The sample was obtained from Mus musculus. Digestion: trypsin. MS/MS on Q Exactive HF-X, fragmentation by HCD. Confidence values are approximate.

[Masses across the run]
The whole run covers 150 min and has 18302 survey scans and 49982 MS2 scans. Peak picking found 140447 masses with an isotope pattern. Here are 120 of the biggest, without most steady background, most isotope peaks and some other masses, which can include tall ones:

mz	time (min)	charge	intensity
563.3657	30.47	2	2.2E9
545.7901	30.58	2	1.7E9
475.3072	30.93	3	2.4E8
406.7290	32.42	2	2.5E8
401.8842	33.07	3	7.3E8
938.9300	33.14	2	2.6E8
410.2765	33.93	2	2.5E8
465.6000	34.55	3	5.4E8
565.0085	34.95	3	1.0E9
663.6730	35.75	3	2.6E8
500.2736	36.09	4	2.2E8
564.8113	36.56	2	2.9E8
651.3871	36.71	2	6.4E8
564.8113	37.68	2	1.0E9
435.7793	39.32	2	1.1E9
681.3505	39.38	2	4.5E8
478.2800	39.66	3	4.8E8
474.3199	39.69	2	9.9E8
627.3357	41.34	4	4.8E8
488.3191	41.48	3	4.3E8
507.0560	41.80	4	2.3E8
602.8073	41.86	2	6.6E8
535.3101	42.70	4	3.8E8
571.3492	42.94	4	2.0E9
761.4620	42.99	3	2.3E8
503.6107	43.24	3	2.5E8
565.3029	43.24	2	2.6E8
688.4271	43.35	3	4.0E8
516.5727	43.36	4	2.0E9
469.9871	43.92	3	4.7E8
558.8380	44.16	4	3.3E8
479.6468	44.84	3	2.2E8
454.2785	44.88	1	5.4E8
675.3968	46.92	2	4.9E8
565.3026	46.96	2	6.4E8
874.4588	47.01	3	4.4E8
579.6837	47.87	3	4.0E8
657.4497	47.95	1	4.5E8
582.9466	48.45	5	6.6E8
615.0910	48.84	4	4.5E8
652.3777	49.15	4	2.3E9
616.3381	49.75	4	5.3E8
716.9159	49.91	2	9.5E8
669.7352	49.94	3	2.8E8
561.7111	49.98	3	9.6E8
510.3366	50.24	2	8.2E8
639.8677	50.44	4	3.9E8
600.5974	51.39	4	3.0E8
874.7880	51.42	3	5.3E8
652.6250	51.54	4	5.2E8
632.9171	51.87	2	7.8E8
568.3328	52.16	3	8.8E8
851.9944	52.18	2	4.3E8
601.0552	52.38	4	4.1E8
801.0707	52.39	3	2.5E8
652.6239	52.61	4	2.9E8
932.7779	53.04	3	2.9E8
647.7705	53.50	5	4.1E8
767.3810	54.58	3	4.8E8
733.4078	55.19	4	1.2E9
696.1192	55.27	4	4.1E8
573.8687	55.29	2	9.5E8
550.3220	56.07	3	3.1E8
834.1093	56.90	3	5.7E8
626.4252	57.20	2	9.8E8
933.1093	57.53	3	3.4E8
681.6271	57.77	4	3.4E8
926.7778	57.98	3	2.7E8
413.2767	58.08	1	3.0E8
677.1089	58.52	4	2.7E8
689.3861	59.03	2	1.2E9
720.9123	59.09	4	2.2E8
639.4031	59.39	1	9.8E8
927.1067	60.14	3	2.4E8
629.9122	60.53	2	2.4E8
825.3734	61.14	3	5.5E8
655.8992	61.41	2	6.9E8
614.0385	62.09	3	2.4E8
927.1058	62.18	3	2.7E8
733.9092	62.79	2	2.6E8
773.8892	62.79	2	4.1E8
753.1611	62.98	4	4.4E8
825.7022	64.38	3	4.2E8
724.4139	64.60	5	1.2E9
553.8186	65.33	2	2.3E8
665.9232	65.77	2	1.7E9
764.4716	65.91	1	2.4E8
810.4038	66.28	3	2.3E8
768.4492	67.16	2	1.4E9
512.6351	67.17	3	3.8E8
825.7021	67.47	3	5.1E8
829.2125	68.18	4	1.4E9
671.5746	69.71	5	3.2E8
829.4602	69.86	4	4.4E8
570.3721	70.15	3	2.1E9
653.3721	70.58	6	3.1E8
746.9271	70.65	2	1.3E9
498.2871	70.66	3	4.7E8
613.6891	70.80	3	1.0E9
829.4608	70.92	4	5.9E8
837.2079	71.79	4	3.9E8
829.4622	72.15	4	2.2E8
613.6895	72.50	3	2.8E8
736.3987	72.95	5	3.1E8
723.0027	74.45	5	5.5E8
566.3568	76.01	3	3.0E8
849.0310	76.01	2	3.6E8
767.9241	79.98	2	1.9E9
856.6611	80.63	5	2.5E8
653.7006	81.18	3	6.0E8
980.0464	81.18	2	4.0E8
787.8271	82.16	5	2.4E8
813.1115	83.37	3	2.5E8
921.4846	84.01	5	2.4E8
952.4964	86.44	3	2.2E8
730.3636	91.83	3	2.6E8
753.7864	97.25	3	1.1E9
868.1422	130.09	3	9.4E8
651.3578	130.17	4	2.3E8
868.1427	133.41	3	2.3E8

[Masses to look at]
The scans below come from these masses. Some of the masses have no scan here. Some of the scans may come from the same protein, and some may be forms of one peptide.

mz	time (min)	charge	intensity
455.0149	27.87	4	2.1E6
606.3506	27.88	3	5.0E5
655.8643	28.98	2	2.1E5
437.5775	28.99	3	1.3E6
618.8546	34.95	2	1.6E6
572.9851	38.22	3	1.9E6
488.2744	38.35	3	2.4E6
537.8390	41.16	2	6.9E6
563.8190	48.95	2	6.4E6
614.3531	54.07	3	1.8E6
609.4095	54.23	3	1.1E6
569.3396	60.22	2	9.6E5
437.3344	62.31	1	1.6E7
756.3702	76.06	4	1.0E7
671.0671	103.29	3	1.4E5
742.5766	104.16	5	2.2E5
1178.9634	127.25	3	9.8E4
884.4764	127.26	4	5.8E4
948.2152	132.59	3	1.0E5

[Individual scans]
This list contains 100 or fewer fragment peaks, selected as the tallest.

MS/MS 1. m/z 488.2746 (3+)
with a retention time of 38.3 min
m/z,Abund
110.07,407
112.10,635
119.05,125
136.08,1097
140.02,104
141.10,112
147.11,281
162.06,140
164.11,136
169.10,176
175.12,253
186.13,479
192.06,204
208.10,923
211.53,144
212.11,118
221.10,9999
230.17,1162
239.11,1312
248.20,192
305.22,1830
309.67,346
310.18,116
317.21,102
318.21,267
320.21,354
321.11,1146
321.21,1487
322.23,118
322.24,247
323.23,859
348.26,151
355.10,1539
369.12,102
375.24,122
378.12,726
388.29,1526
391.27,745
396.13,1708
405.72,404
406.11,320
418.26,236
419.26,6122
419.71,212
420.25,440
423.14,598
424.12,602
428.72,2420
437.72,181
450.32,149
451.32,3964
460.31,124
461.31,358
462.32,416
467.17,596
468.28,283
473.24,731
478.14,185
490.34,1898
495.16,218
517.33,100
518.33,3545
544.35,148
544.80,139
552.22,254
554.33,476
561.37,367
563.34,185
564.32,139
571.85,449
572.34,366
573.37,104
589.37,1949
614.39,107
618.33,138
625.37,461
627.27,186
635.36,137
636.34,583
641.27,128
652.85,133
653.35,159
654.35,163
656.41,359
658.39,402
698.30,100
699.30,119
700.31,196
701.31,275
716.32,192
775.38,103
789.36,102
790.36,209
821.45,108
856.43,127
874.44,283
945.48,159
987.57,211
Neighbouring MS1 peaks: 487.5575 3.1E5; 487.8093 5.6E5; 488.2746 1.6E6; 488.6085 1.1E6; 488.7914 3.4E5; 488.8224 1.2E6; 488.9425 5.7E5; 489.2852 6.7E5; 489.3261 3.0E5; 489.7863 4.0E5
Rank 1: (+304.21)-NVAM(+15.99)EM(+15.99)K(+304.21)
Estimated confidence: 80%
What each peak is: 305.22 is cleaved tag | 391.27 is a_1+ | 406.11 is int M(+15.99)EM(+15.99)-H2O | 419.26 is b_1+ | 424.12 is int M(+15.99)EM(+15.99) | 428.72 is y_4-H2O++ | 437.72 is y_4++ | 451.32 is y_1+ | 473.24 is y_5++ | 490.34 is a_2+ | 495.16 is int AM(+15.99)EM(+15.99) | 518.33 is b_2+ | 561.37 is a_3+ | 572.34 is b_3-NH3+ | 589.37 is b_3+ | 856.43 is y_4-H2O+ | 874.44 is y_4+ | 945.48 is y_5+

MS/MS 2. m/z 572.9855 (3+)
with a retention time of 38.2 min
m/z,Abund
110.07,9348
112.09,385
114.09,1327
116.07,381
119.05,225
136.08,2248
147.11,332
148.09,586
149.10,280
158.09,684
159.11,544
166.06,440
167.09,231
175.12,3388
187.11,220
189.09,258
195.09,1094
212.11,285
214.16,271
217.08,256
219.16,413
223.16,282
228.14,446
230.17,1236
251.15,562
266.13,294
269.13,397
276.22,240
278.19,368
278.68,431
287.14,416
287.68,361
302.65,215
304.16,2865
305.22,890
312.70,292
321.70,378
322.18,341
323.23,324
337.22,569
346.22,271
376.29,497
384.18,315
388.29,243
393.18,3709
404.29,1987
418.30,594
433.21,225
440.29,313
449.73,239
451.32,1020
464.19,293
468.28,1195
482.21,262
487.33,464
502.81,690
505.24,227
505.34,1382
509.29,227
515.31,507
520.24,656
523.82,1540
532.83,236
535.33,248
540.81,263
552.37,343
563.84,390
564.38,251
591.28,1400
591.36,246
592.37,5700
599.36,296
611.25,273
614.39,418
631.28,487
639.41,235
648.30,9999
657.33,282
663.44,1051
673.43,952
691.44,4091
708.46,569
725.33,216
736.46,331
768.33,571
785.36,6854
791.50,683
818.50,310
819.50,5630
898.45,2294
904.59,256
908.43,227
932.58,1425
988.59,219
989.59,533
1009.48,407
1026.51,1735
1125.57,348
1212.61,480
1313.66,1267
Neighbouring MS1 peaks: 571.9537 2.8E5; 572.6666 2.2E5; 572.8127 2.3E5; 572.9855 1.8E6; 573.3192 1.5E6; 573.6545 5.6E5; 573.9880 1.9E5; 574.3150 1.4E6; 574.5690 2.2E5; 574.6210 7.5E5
Rank 1: (+304.21)-VTSVQIHGASEER
Estimated confidence: 99%
What each peak is: 110.07 is imm. H | 112.09 is imm. R-NH3 | 158.09 is y_1-NH3+ | 159.11 is int SV-CO | 167.09 is int HG-CO | 175.12 is y_1+ | 187.11 is int SV | 189.09 is int TS | 195.09 is int HG | 217.08 is int SE | 223.16 is int IH-CO | 228.14 is int VQ | 251.15 is int IH | 266.13 is int HGA | 287.14 is y_2-NH3+ | 304.16 is y_2+ | 305.22 is cleaved tag | 376.29 is a_1+ | 384.18 is y_7-H2O++ | 393.18 is y_7++ | 404.29 is b_1+ | 433.21 is y_3+ | 449.73 is y_8++ | 487.33 is b_2-H2O+ | 505.24 is y_9-NH3++ | 505.34 is b_2+ | 520.24 is y_4+ | 535.33 is b_7++ | 563.84 is b_8++ | 564.38 is a_3+ | 591.28 is y_5+ | 592.37 is b_3+ | 599.36 is b_9++ | 631.28 is y_6-NH3+ | 648.30 is y_6+ | 657.33 is y_12++ | 663.44 is a_4+ | 673.43 is b_4-H2O+ | 691.44 is b_4+ | 768.33 is y_7-NH3+ | 785.36 is y_7+ | 791.50 is a_5+ | 819.50 is b_5+ | 898.45 is y_8+ | 904.59 is a_6+ | 932.58 is b_6+ | 1009.48 is y_9-NH3+ | 1026.51 is y_9+ | 1125.57 is y_10+ | 1212.61 is y_11+ | 1313.66 is y_12+

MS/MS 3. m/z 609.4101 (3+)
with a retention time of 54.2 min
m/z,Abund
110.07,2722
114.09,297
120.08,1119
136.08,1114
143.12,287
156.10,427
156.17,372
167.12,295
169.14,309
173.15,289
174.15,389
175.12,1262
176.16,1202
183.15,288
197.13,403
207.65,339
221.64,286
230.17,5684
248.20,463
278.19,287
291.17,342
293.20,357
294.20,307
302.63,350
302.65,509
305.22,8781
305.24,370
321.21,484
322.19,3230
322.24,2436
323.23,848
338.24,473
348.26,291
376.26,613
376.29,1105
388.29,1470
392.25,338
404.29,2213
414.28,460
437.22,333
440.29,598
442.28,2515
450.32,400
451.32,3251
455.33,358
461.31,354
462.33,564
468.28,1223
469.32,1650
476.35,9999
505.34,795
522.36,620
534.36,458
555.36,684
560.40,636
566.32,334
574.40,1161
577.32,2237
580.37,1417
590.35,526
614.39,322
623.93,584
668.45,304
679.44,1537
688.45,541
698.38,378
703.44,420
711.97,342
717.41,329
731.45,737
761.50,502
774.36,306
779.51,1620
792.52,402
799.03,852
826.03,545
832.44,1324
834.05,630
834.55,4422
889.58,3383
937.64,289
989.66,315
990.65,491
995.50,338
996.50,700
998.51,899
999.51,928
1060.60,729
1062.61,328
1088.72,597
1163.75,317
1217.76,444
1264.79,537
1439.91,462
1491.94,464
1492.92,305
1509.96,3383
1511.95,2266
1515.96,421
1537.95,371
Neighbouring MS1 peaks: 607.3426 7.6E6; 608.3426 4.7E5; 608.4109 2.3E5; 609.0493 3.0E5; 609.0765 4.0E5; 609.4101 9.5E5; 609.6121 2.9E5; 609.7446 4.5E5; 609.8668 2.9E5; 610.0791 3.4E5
Rank 1: (+304.21)-VTK(+304.21)PIVEK(+304.21)
Estimated confidence: 99%
What each peak is: 305.22 is cleaved tag | 376.29 is a_1+ | 404.29 is b_1+ | 451.32 is y_1+ | 469.32 is b_3++ | 505.34 is b_2+ | 574.40 is b_5++ | 580.37 is y_2+ | 623.93 is b_6++ | 679.44 is y_3+ | 688.45 is b_7++ | 711.97 is y_7++ | 792.52 is y_4+ | 889.58 is y_5+ | 937.64 is b_3+

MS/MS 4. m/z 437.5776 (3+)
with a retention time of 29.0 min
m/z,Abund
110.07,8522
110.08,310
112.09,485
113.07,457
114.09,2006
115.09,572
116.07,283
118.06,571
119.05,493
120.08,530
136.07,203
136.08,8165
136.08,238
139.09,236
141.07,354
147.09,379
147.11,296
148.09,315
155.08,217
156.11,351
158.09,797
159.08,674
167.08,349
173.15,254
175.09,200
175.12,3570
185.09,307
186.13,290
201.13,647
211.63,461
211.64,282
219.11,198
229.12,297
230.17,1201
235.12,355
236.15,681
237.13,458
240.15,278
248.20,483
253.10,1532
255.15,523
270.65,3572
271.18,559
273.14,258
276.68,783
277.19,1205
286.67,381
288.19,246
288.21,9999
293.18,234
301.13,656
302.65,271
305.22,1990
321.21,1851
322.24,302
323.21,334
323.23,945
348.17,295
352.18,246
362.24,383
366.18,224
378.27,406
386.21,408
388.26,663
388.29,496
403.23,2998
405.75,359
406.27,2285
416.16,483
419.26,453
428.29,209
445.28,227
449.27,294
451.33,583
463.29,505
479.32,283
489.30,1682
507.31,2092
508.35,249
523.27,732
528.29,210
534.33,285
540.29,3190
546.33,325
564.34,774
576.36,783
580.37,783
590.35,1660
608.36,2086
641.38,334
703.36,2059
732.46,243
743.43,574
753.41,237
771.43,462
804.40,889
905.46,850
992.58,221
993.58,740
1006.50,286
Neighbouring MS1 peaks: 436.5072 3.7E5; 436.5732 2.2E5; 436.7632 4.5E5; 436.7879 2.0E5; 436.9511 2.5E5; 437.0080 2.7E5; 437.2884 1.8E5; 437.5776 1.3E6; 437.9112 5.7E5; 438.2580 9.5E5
Rank 1: (+304.21)-TTTYHDLR
Estimated confidence: 99%
What each peak is: 110.07 is imm. H | 112.09 is imm. R-NH3 | 136.08 is imm. Y | 158.09 is y_1-NH3+ | 175.12 is y_1+ | 201.13 is int DL-CO | 229.12 is int DL | 253.10 is int HD | 270.65 is y_4++ | 271.18 is y_2-NH3+ | 273.14 is int YH-CO | 288.21 is y_2+ | 301.13 is int YH | 305.22 is cleaved tag | 352.18 is y_5++ | 366.18 is int HDL | 378.27 is a_1+ | 386.21 is y_3-NH3+ | 403.23 is y_3+ | 406.27 is b_1+ | 416.16 is int YHD | 479.32 is a_2+ | 489.30 is b_2-H2O+ | 507.31 is b_2+ | 523.27 is y_4-NH3+ | 540.29 is y_4+ | 580.37 is a_3+ | 590.35 is b_3-H2O+ | 608.36 is b_3+ | 703.36 is y_5+ | 743.43 is a_4+ | 753.41 is b_4-H2O+ | 771.43 is b_4+ | 804.40 is y_6+ | 905.46 is y_7+

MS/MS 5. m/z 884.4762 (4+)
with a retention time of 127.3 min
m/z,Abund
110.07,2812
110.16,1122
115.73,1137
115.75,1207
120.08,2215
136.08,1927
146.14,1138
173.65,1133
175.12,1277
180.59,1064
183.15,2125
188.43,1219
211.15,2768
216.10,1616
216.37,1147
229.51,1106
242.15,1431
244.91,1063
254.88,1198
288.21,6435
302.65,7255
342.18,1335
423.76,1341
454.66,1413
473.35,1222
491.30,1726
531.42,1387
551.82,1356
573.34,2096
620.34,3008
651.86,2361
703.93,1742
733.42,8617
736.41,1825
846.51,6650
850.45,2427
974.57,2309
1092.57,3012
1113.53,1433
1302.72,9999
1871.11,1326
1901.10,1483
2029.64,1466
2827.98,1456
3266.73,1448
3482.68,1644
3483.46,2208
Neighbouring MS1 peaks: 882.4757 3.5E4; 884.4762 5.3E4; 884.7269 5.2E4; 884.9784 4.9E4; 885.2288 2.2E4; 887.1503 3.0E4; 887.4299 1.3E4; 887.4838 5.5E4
Rank 1: (+304.21)-WELLQQVNTSTGTNNLEPLLENYIGDLR
Estimated confidence: 90%
What each peak is: 136.08 is imm. Y | 175.12 is y_1+ | 183.15 is int PL-CO | 211.15 is int PL | 216.10 is int NT | 242.15 is int LQ | 288.21 is y_2+ | 342.18 is int QVN | 491.30 is b_1+ | 573.34 is y_5+ | 620.34 is b_2+ | 651.86 is y_11++ | 733.42 is b_3+ | 736.41 is y_6+ | 846.51 is b_4+ | 850.45 is y_7+ | 974.57 is b_5+ | 1092.57 is y_9+ | 1302.72 is y_11+

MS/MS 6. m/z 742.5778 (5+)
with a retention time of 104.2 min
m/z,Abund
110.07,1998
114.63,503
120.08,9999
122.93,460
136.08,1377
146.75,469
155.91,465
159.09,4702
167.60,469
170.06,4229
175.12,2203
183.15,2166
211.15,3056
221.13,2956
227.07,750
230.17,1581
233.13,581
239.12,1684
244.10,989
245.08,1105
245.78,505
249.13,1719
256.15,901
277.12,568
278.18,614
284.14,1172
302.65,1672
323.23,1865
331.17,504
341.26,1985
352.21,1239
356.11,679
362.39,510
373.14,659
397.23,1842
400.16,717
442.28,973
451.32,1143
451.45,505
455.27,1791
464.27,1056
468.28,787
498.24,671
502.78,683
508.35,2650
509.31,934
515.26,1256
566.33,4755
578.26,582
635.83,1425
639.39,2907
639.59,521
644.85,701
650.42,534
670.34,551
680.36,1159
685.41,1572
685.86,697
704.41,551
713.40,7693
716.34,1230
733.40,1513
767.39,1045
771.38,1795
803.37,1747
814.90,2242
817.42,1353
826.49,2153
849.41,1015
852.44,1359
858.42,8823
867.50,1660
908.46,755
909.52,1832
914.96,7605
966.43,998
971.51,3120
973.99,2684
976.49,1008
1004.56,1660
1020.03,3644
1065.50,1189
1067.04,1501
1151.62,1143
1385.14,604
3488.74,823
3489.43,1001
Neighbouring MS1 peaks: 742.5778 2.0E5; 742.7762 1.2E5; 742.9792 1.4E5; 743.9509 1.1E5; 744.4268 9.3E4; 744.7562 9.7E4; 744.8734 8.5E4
Rank 1: (+304.21)-GFGFITFEDEQSVDQAVNMHFHDIMGK(+304.21) isolated at M+1
Estimated confidence: 98%
What each peak is: 110.07 is imm. H | 120.08 is imm. F | 373.14 is int DEQ | 400.16 is int FHD | 451.32 is y_1+ | 502.78 is y_6++ | 508.35 is y_2+ | 509.31 is b_2+ | 566.33 is b_3+ | 639.39 is y_3+ | 644.85 is y_8++ | 685.41 is a_4+ | 713.40 is b_4+ | 767.39 is y_10++ | 826.49 is b_5+ | 852.44 is y_12++ | 867.50 is y_5+ | 909.52 is b_6-H2O+ | 973.99 is y_14++ | 1004.56 is y_6+ | 1067.04 is y_16++ | 1151.62 is y_7+

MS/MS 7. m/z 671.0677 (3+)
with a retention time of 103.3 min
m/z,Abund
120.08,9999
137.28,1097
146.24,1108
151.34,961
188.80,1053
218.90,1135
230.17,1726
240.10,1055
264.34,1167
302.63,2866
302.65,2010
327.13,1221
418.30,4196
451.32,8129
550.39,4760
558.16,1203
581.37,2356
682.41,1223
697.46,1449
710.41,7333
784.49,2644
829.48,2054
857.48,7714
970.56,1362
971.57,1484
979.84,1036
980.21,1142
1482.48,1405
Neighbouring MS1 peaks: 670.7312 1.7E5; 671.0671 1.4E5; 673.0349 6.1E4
Rank 1: (+304.21)-IYEFIQQSFVK(+304.21) isolated at M+1
Estimated confidence: 99%
What each peak is: 120.08 is imm. F | 418.30 is b_1+ | 451.32 is y_1+ | 550.39 is y_2+ | 581.37 is b_2+ | 682.41 is a_3+ | 697.46 is y_3+ | 710.41 is b_3+ | 784.49 is y_4+ | 829.48 is a_4+ | 857.48 is b_4+ | 970.56 is b_5+ | 971.57 is b_5+ isotope

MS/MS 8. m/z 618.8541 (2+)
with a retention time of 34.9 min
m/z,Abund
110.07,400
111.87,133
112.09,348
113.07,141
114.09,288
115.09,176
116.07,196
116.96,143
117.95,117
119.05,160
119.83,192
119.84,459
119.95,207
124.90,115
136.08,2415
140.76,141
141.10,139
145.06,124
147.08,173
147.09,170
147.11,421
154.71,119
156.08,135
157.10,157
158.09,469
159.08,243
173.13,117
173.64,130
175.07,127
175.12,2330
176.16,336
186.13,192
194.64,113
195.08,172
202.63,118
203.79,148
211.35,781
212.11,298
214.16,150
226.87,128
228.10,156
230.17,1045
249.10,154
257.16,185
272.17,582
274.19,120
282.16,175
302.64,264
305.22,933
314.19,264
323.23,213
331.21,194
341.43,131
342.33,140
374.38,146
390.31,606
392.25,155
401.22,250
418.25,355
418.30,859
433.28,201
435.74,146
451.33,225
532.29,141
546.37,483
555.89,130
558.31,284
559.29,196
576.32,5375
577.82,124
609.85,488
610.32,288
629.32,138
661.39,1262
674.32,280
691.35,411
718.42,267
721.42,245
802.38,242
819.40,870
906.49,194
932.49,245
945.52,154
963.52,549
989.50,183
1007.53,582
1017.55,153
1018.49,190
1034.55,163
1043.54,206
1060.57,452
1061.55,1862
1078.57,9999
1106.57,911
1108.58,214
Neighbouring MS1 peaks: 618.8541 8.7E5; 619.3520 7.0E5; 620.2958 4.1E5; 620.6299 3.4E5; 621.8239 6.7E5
Rank 1: (+304.21)-IQN(+0.98)GTSGVR
Estimated confidence: 99%
What each peak is: 112.09 is imm. R-NH3 | 158.09 is y_1-NH3+ | 175.12 is y_1+ | 257.16 is y_2-NH3+ | 274.19 is y_2+ | 305.22 is cleaved tag | 314.19 is y_3-NH3+ | 331.21 is y_3+ | 390.31 is a_1+ | 401.22 is y_4-NH3+ | 418.25 is y_4+ | 418.30 is b_1+ | 546.37 is b_2+ | 558.31 is y_6-H2O+ | 559.29 is y_6-NH3+ | 576.32 is y_6+ | 609.85 is prec-H2O++ | 661.39 is b_3+ | 674.32 is y_7-NH3+ | 691.35 is y_7+ | 718.42 is b_4+ | 802.38 is y_8-NH3+ | 819.40 is y_8+ | 906.49 is b_6+ | 945.52 is b_7-H2O+ | 963.52 is b_7+

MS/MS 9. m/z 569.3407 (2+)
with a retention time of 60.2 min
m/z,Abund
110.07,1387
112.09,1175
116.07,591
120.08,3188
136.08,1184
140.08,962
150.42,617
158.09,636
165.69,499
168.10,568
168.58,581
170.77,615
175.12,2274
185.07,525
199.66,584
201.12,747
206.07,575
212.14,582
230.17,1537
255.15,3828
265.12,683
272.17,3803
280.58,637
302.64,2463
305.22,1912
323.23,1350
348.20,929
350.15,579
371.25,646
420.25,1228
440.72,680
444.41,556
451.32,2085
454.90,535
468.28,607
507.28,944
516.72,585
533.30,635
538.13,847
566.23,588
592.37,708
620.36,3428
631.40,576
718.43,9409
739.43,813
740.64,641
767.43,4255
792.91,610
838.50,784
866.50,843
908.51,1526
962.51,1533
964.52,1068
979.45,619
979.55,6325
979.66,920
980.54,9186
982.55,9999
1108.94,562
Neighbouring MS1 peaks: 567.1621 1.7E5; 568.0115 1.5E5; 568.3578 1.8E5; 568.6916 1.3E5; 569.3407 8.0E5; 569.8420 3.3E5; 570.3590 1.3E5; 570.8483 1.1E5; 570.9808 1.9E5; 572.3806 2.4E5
Rank 1: (+304.21)-DSLFVPR
Estimated confidence: 98%
What each peak is: 112.09 is imm. R-NH3 | 120.08 is imm. F | 158.09 is y_1-NH3+ | 175.12 is y_1+ | 255.15 is y_2-NH3+ | 272.17 is y_2+ | 305.22 is cleaved tag | 348.20 is int SLF | 371.25 is y_3+ | 420.25 is b_1+ | 507.28 is b_2+ | 592.37 is a_3+ | 620.36 is b_3+ | 631.40 is y_5+ | 718.43 is y_6+ | 739.43 is a_4+ | 767.43 is b_4+ | 838.50 is a_5+ | 866.50 is b_5+

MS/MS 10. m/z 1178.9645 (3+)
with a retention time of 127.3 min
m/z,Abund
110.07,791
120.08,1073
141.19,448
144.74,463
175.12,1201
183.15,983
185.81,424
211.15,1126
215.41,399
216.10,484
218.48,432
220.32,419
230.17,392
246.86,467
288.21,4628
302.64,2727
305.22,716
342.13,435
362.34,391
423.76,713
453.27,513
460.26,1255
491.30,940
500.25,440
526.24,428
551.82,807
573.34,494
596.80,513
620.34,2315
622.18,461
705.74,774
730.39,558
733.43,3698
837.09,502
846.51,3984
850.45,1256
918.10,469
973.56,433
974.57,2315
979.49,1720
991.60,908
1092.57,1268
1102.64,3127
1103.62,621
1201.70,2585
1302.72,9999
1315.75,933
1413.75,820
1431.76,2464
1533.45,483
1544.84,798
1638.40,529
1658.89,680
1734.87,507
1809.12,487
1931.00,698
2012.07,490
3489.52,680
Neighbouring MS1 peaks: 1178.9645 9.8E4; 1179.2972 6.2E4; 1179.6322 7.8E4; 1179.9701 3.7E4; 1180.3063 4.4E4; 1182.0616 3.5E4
The same neutral mass as scan 5, at another charge and at about the same time. Recurring here: scan 5's b_4+, b_5+, y_1+, y_2+, y_5+, y_7+, y_9+ and y_11+.
Rank 1: (+304.21)-WELLQQVNTSTGTNNLEPLLENYIGDLR
Estimated confidence: 99%
What each peak is: 175.12 is y_1+ | 183.15 is int PL-CO | 211.15 is int PL | 216.10 is int NT | 288.21 is y_2+ | 305.22 is cleaved tag | 453.27 is int LEPL | 460.26 is y_4+ | 491.30 is b_1+ | 573.34 is y_5+ | 620.34 is b_2+ | 730.39 is int PLLENY | 733.43 is b_3+ | 846.51 is b_4+ | 850.45 is y_7+ | 974.57 is b_5+ | 979.49 is y_8+ | 1092.57 is y_9+ | 1102.64 is b_6+ | 1201.70 is b_7+ | 1302.72 is y_11+ | 1315.75 is b_8+ | 1413.75 is y_12-H2O+ | 1431.76 is y_12+ | 1544.84 is y_13+ | 1658.89 is y_14+ | 1931.00 is y_17+

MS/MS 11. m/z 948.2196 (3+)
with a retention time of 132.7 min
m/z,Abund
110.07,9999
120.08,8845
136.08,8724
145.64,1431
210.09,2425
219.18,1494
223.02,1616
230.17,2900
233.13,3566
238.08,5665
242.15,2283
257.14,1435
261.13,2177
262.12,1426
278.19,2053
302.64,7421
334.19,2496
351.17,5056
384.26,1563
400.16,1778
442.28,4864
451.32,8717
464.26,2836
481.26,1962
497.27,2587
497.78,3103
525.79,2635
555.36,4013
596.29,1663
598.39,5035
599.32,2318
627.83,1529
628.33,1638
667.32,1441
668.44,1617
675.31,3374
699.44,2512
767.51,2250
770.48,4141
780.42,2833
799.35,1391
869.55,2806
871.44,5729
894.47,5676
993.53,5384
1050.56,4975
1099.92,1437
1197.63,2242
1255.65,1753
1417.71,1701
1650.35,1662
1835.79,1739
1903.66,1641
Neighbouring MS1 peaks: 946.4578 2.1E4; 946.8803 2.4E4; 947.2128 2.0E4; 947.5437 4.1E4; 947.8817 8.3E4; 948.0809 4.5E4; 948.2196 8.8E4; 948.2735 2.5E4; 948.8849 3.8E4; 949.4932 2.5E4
Rank 1: (+304.21)-VNFDNVGFGYLSLLQVATFK(+304.21) isolated at M+2
Estimated confidence: 90%
What each peak is: 120.08 is imm. F | 136.08 is imm. Y | 262.12 is int GFG | 451.32 is y_1+ | 598.39 is y_2+ | 699.44 is y_3+ | 770.48 is y_4+ | 780.42 is b_4+ | 869.55 is y_5+ | 894.47 is b_5+ | 993.53 is b_6+ | 1050.56 is b_7+ | 1197.63 is b_8+ | 1417.71 is b_10+

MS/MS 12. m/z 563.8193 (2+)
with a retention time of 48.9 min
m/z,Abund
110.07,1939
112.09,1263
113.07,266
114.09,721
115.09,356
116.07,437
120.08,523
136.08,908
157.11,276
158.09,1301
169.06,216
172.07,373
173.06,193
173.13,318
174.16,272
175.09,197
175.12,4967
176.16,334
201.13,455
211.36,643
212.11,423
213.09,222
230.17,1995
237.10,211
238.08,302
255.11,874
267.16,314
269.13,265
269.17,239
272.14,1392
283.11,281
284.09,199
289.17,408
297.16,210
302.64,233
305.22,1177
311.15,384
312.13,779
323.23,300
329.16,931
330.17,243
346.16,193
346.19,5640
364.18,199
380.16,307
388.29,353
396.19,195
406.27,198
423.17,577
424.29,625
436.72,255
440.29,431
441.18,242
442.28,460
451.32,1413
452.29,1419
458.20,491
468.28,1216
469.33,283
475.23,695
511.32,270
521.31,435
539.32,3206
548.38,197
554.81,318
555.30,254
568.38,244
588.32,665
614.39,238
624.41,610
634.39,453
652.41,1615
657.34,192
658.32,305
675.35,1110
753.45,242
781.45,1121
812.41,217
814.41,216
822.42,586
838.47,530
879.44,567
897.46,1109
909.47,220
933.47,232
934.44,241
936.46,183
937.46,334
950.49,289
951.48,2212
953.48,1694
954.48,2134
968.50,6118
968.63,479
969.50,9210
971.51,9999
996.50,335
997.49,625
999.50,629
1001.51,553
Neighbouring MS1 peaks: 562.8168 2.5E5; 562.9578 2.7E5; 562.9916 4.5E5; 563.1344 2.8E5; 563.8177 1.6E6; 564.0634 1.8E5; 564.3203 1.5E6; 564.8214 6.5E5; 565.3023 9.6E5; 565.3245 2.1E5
Rank 1: (+304.21)-FSIEGNR
Estimated confidence: 99%
What each peak is: 112.09 is imm. R-NH3 | 120.08 is imm. F | 157.11 is y_1-H2O+ | 158.09 is y_1-NH3+ | 175.12 is y_1+ | 272.14 is y_2-NH3+ | 289.17 is y_2+ | 305.22 is cleaved tag | 329.16 is y_3-NH3+ | 330.17 is int SIE | 346.19 is y_3+ | 424.29 is a_1+ | 452.29 is b_1+ | 458.20 is y_4-NH3+ | 475.23 is y_4+ | 511.32 is a_2+ | 521.31 is b_2-H2O+ | 539.32 is b_2+ | 554.81 is prec-H2O++ | 555.30 is prec-NH3++ | 588.32 is y_5+ | 624.41 is a_3+ | 634.39 is b_3-H2O+ | 652.41 is b_3+ | 657.34 is y_6-H2O+ | 658.32 is y_6-NH3+ | 675.35 is y_6+ | 753.45 is a_4+ | 781.45 is b_4+ | 838.47 is b_5+

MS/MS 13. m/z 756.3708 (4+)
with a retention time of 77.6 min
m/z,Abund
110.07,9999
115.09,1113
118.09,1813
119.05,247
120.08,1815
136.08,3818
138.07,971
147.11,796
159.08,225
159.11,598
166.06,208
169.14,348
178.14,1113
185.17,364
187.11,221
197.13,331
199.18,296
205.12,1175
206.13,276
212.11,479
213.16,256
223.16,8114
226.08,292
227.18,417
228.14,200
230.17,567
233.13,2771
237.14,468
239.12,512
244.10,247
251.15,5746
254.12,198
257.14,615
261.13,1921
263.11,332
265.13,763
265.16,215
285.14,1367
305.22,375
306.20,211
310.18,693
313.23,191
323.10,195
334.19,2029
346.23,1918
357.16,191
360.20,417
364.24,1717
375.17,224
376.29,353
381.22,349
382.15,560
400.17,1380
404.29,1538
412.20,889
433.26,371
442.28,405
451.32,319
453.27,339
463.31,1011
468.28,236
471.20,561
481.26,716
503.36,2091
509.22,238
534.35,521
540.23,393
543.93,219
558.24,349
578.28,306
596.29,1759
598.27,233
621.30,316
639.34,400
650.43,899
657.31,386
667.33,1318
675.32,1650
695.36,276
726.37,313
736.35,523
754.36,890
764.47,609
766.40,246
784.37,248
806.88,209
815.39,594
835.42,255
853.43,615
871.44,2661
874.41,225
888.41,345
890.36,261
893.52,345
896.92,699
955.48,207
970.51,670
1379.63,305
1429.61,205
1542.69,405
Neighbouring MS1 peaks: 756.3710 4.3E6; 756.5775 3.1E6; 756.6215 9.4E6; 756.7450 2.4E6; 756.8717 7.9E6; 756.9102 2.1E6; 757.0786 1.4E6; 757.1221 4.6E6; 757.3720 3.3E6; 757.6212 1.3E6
Rank 1: no confident match

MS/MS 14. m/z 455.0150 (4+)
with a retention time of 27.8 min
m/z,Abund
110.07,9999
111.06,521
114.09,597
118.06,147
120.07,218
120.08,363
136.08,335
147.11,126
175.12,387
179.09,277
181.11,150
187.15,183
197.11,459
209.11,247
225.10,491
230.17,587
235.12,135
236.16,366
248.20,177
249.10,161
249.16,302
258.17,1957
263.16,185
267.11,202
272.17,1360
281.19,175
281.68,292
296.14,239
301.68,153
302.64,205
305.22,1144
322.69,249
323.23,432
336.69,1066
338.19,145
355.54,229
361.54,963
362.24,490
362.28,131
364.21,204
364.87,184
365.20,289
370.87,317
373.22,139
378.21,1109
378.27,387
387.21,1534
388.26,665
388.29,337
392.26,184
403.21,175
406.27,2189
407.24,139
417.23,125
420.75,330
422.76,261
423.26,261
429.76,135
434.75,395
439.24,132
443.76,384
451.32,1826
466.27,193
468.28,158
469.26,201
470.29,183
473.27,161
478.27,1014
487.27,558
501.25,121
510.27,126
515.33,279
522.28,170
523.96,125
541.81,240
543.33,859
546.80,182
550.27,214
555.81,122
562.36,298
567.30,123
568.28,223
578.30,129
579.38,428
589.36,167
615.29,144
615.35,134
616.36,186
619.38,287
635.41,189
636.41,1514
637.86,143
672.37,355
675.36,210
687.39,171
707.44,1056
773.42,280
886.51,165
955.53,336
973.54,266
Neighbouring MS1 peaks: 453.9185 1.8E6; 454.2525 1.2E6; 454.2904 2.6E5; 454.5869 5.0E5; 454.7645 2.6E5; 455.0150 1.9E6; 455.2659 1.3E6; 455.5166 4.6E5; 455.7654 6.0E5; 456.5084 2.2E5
Rank 1: (+304.21)-THETLSHAGQK(+304.21)
Estimated confidence: 99%
What each peak is: 110.07 is imm. H | 181.11 is int HA-CO | 197.11 is int SH-CO | 209.11 is int HA | 225.10 is int SH | 249.10 is int HE-H2O | 263.16 is b_2-H2O++ | 267.11 is int HE | 272.17 is b_2++ | 281.68 is y_2-NH3++ | 296.14 is int SHA | 305.22 is cleaved tag | 336.69 is b_3++ | 338.19 is int LSH | 370.87 is b_7+++ | 378.21 is b_4-H2O++ | 378.27 is a_1+ | 387.21 is b_4++ | 406.27 is b_1+ | 422.76 is y_5++ | 434.75 is b_5-H2O++ | 439.24 is int TLSH | 443.76 is b_5++ | 451.32 is y_1+ | 466.27 is y_6++ | 478.27 is b_6-H2O++ | 487.27 is b_6++ | 515.33 is a_2+ | 543.33 is b_2+ | 546.80 is b_7-H2O++ | 555.81 is b_7++ | 562.36 is y_2-NH3+ | 579.38 is y_2+ | 619.38 is y_3-NH3+ | 636.41 is y_3+ | 637.86 is y_9++ | 672.37 is b_3+ | 707.44 is y_4+ | 773.42 is b_4+ | 886.51 is b_5+ | 955.53 is b_6-H2O+ | 973.54 is b_6+

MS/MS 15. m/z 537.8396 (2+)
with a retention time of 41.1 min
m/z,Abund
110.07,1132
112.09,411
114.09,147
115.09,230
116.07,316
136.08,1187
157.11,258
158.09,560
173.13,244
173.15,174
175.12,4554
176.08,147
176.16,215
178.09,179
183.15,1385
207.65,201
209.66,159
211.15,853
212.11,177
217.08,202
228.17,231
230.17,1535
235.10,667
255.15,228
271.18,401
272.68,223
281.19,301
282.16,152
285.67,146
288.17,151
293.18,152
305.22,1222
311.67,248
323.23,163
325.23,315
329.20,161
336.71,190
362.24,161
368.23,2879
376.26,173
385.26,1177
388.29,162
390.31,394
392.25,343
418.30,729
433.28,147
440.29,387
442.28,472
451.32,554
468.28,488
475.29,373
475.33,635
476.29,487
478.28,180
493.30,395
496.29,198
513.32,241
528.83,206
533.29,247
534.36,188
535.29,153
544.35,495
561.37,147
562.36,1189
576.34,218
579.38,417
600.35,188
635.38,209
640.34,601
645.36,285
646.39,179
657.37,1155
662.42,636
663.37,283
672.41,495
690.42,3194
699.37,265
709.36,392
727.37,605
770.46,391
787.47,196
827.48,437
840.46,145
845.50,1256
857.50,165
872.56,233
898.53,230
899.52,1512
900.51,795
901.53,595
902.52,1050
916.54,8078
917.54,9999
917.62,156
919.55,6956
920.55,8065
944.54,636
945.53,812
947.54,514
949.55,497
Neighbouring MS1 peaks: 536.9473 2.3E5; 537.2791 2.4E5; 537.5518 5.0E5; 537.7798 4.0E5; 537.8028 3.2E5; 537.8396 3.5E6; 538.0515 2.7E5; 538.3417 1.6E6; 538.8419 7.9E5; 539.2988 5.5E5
Rank 1: (+304.21)-LGSQPIR
Estimated confidence: 98%
What each peak is: 112.09 is imm. R-NH3 | 157.11 is y_1-H2O+ | 158.09 is y_1-NH3+ | 175.12 is y_1+ | 271.18 is y_2-NH3+ | 305.22 is cleaved tag | 368.23 is y_3-NH3+ | 385.26 is y_3+ | 390.31 is a_1+ | 418.30 is b_1+ | 475.33 is b_2+ | 496.29 is y_4-NH3+ | 513.32 is y_4+ | 528.83 is prec-H2O++ | 534.36 is a_3+ | 544.35 is b_3-H2O+ | 562.36 is b_3+ | 600.35 is y_5+ | 657.37 is y_6+ | 662.42 is a_4+ | 672.41 is b_4-H2O+ | 690.42 is b_4+ | 787.47 is b_5+

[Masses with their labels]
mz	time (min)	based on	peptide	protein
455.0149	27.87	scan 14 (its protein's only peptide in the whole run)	(+304.21)-THETLSHAGQK(+304.21)	Tpd52l1 (rests on one peptide)
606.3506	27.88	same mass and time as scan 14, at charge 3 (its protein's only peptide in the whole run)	(+304.21)-THETLSHAGQK(+304.21)	Tpd52l1 (rests on one peptide)
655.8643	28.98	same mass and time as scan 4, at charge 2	(+304.21)-TTTYHDLR	Spen
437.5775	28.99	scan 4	(+304.21)-TTTYHDLR	Spen
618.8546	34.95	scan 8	(+304.21)-IQN(+0.98)GTSGVR	Hnrnph2
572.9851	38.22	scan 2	(+304.21)-VTSVQIHGASEER	Spen
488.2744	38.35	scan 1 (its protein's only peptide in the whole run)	(+304.21)-NVAM(+15.99)EM(+15.99)K(+304.21) (uncertain)	Adcy1, if the peptide is right (rests on one peptide)
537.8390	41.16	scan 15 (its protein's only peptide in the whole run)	(+304.21)-LGSQPIR	Tnik (rests on one peptide)
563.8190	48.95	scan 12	(+304.21)-FSIEGNR	Scn1a
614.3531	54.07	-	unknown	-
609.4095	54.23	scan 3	(+304.21)-VTK(+304.21)PIVEK(+304.21)	Scn1a
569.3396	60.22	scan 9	(+304.21)-DSLFVPR	Scn1a
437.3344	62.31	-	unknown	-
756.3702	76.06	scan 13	unknown	-
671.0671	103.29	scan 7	(+304.21)-IYEFIQQSFVK(+304.21) isolated at M+1	Scn1a
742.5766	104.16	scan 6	(+304.21)-GFGFITFEDEQSVDQAVNMHFHDIMGK(+304.21) isolated at M+1	Dazap1
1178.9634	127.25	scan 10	(+304.21)-WELLQQVNTSTGTNNLEPLLENYIGDLR	-
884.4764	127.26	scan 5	(+304.21)-WELLQQVNTSTGTNNLEPLLENYIGDLR	-
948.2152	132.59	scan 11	(+304.21)-VNFDNVGFGYLSLLQVATFK(+304.21) isolated at M+2	Scn1a

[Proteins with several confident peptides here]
- Scans 2 and 4: 2 peptides of Msx2-interacting protein (Spen, Q62504). These scans cover residues 366-378 and 449-456 of its 3644 residues.
- Scans 3, 7, 9, 11 and 12: 5 peptides of Sodium channel protein type 1 subunit alpha (Scn1a, A2APX8). These scans cover residues 536-542, 606-612, 1030-1040, 1413-1432 and 1989-1996 of its 2009 residues.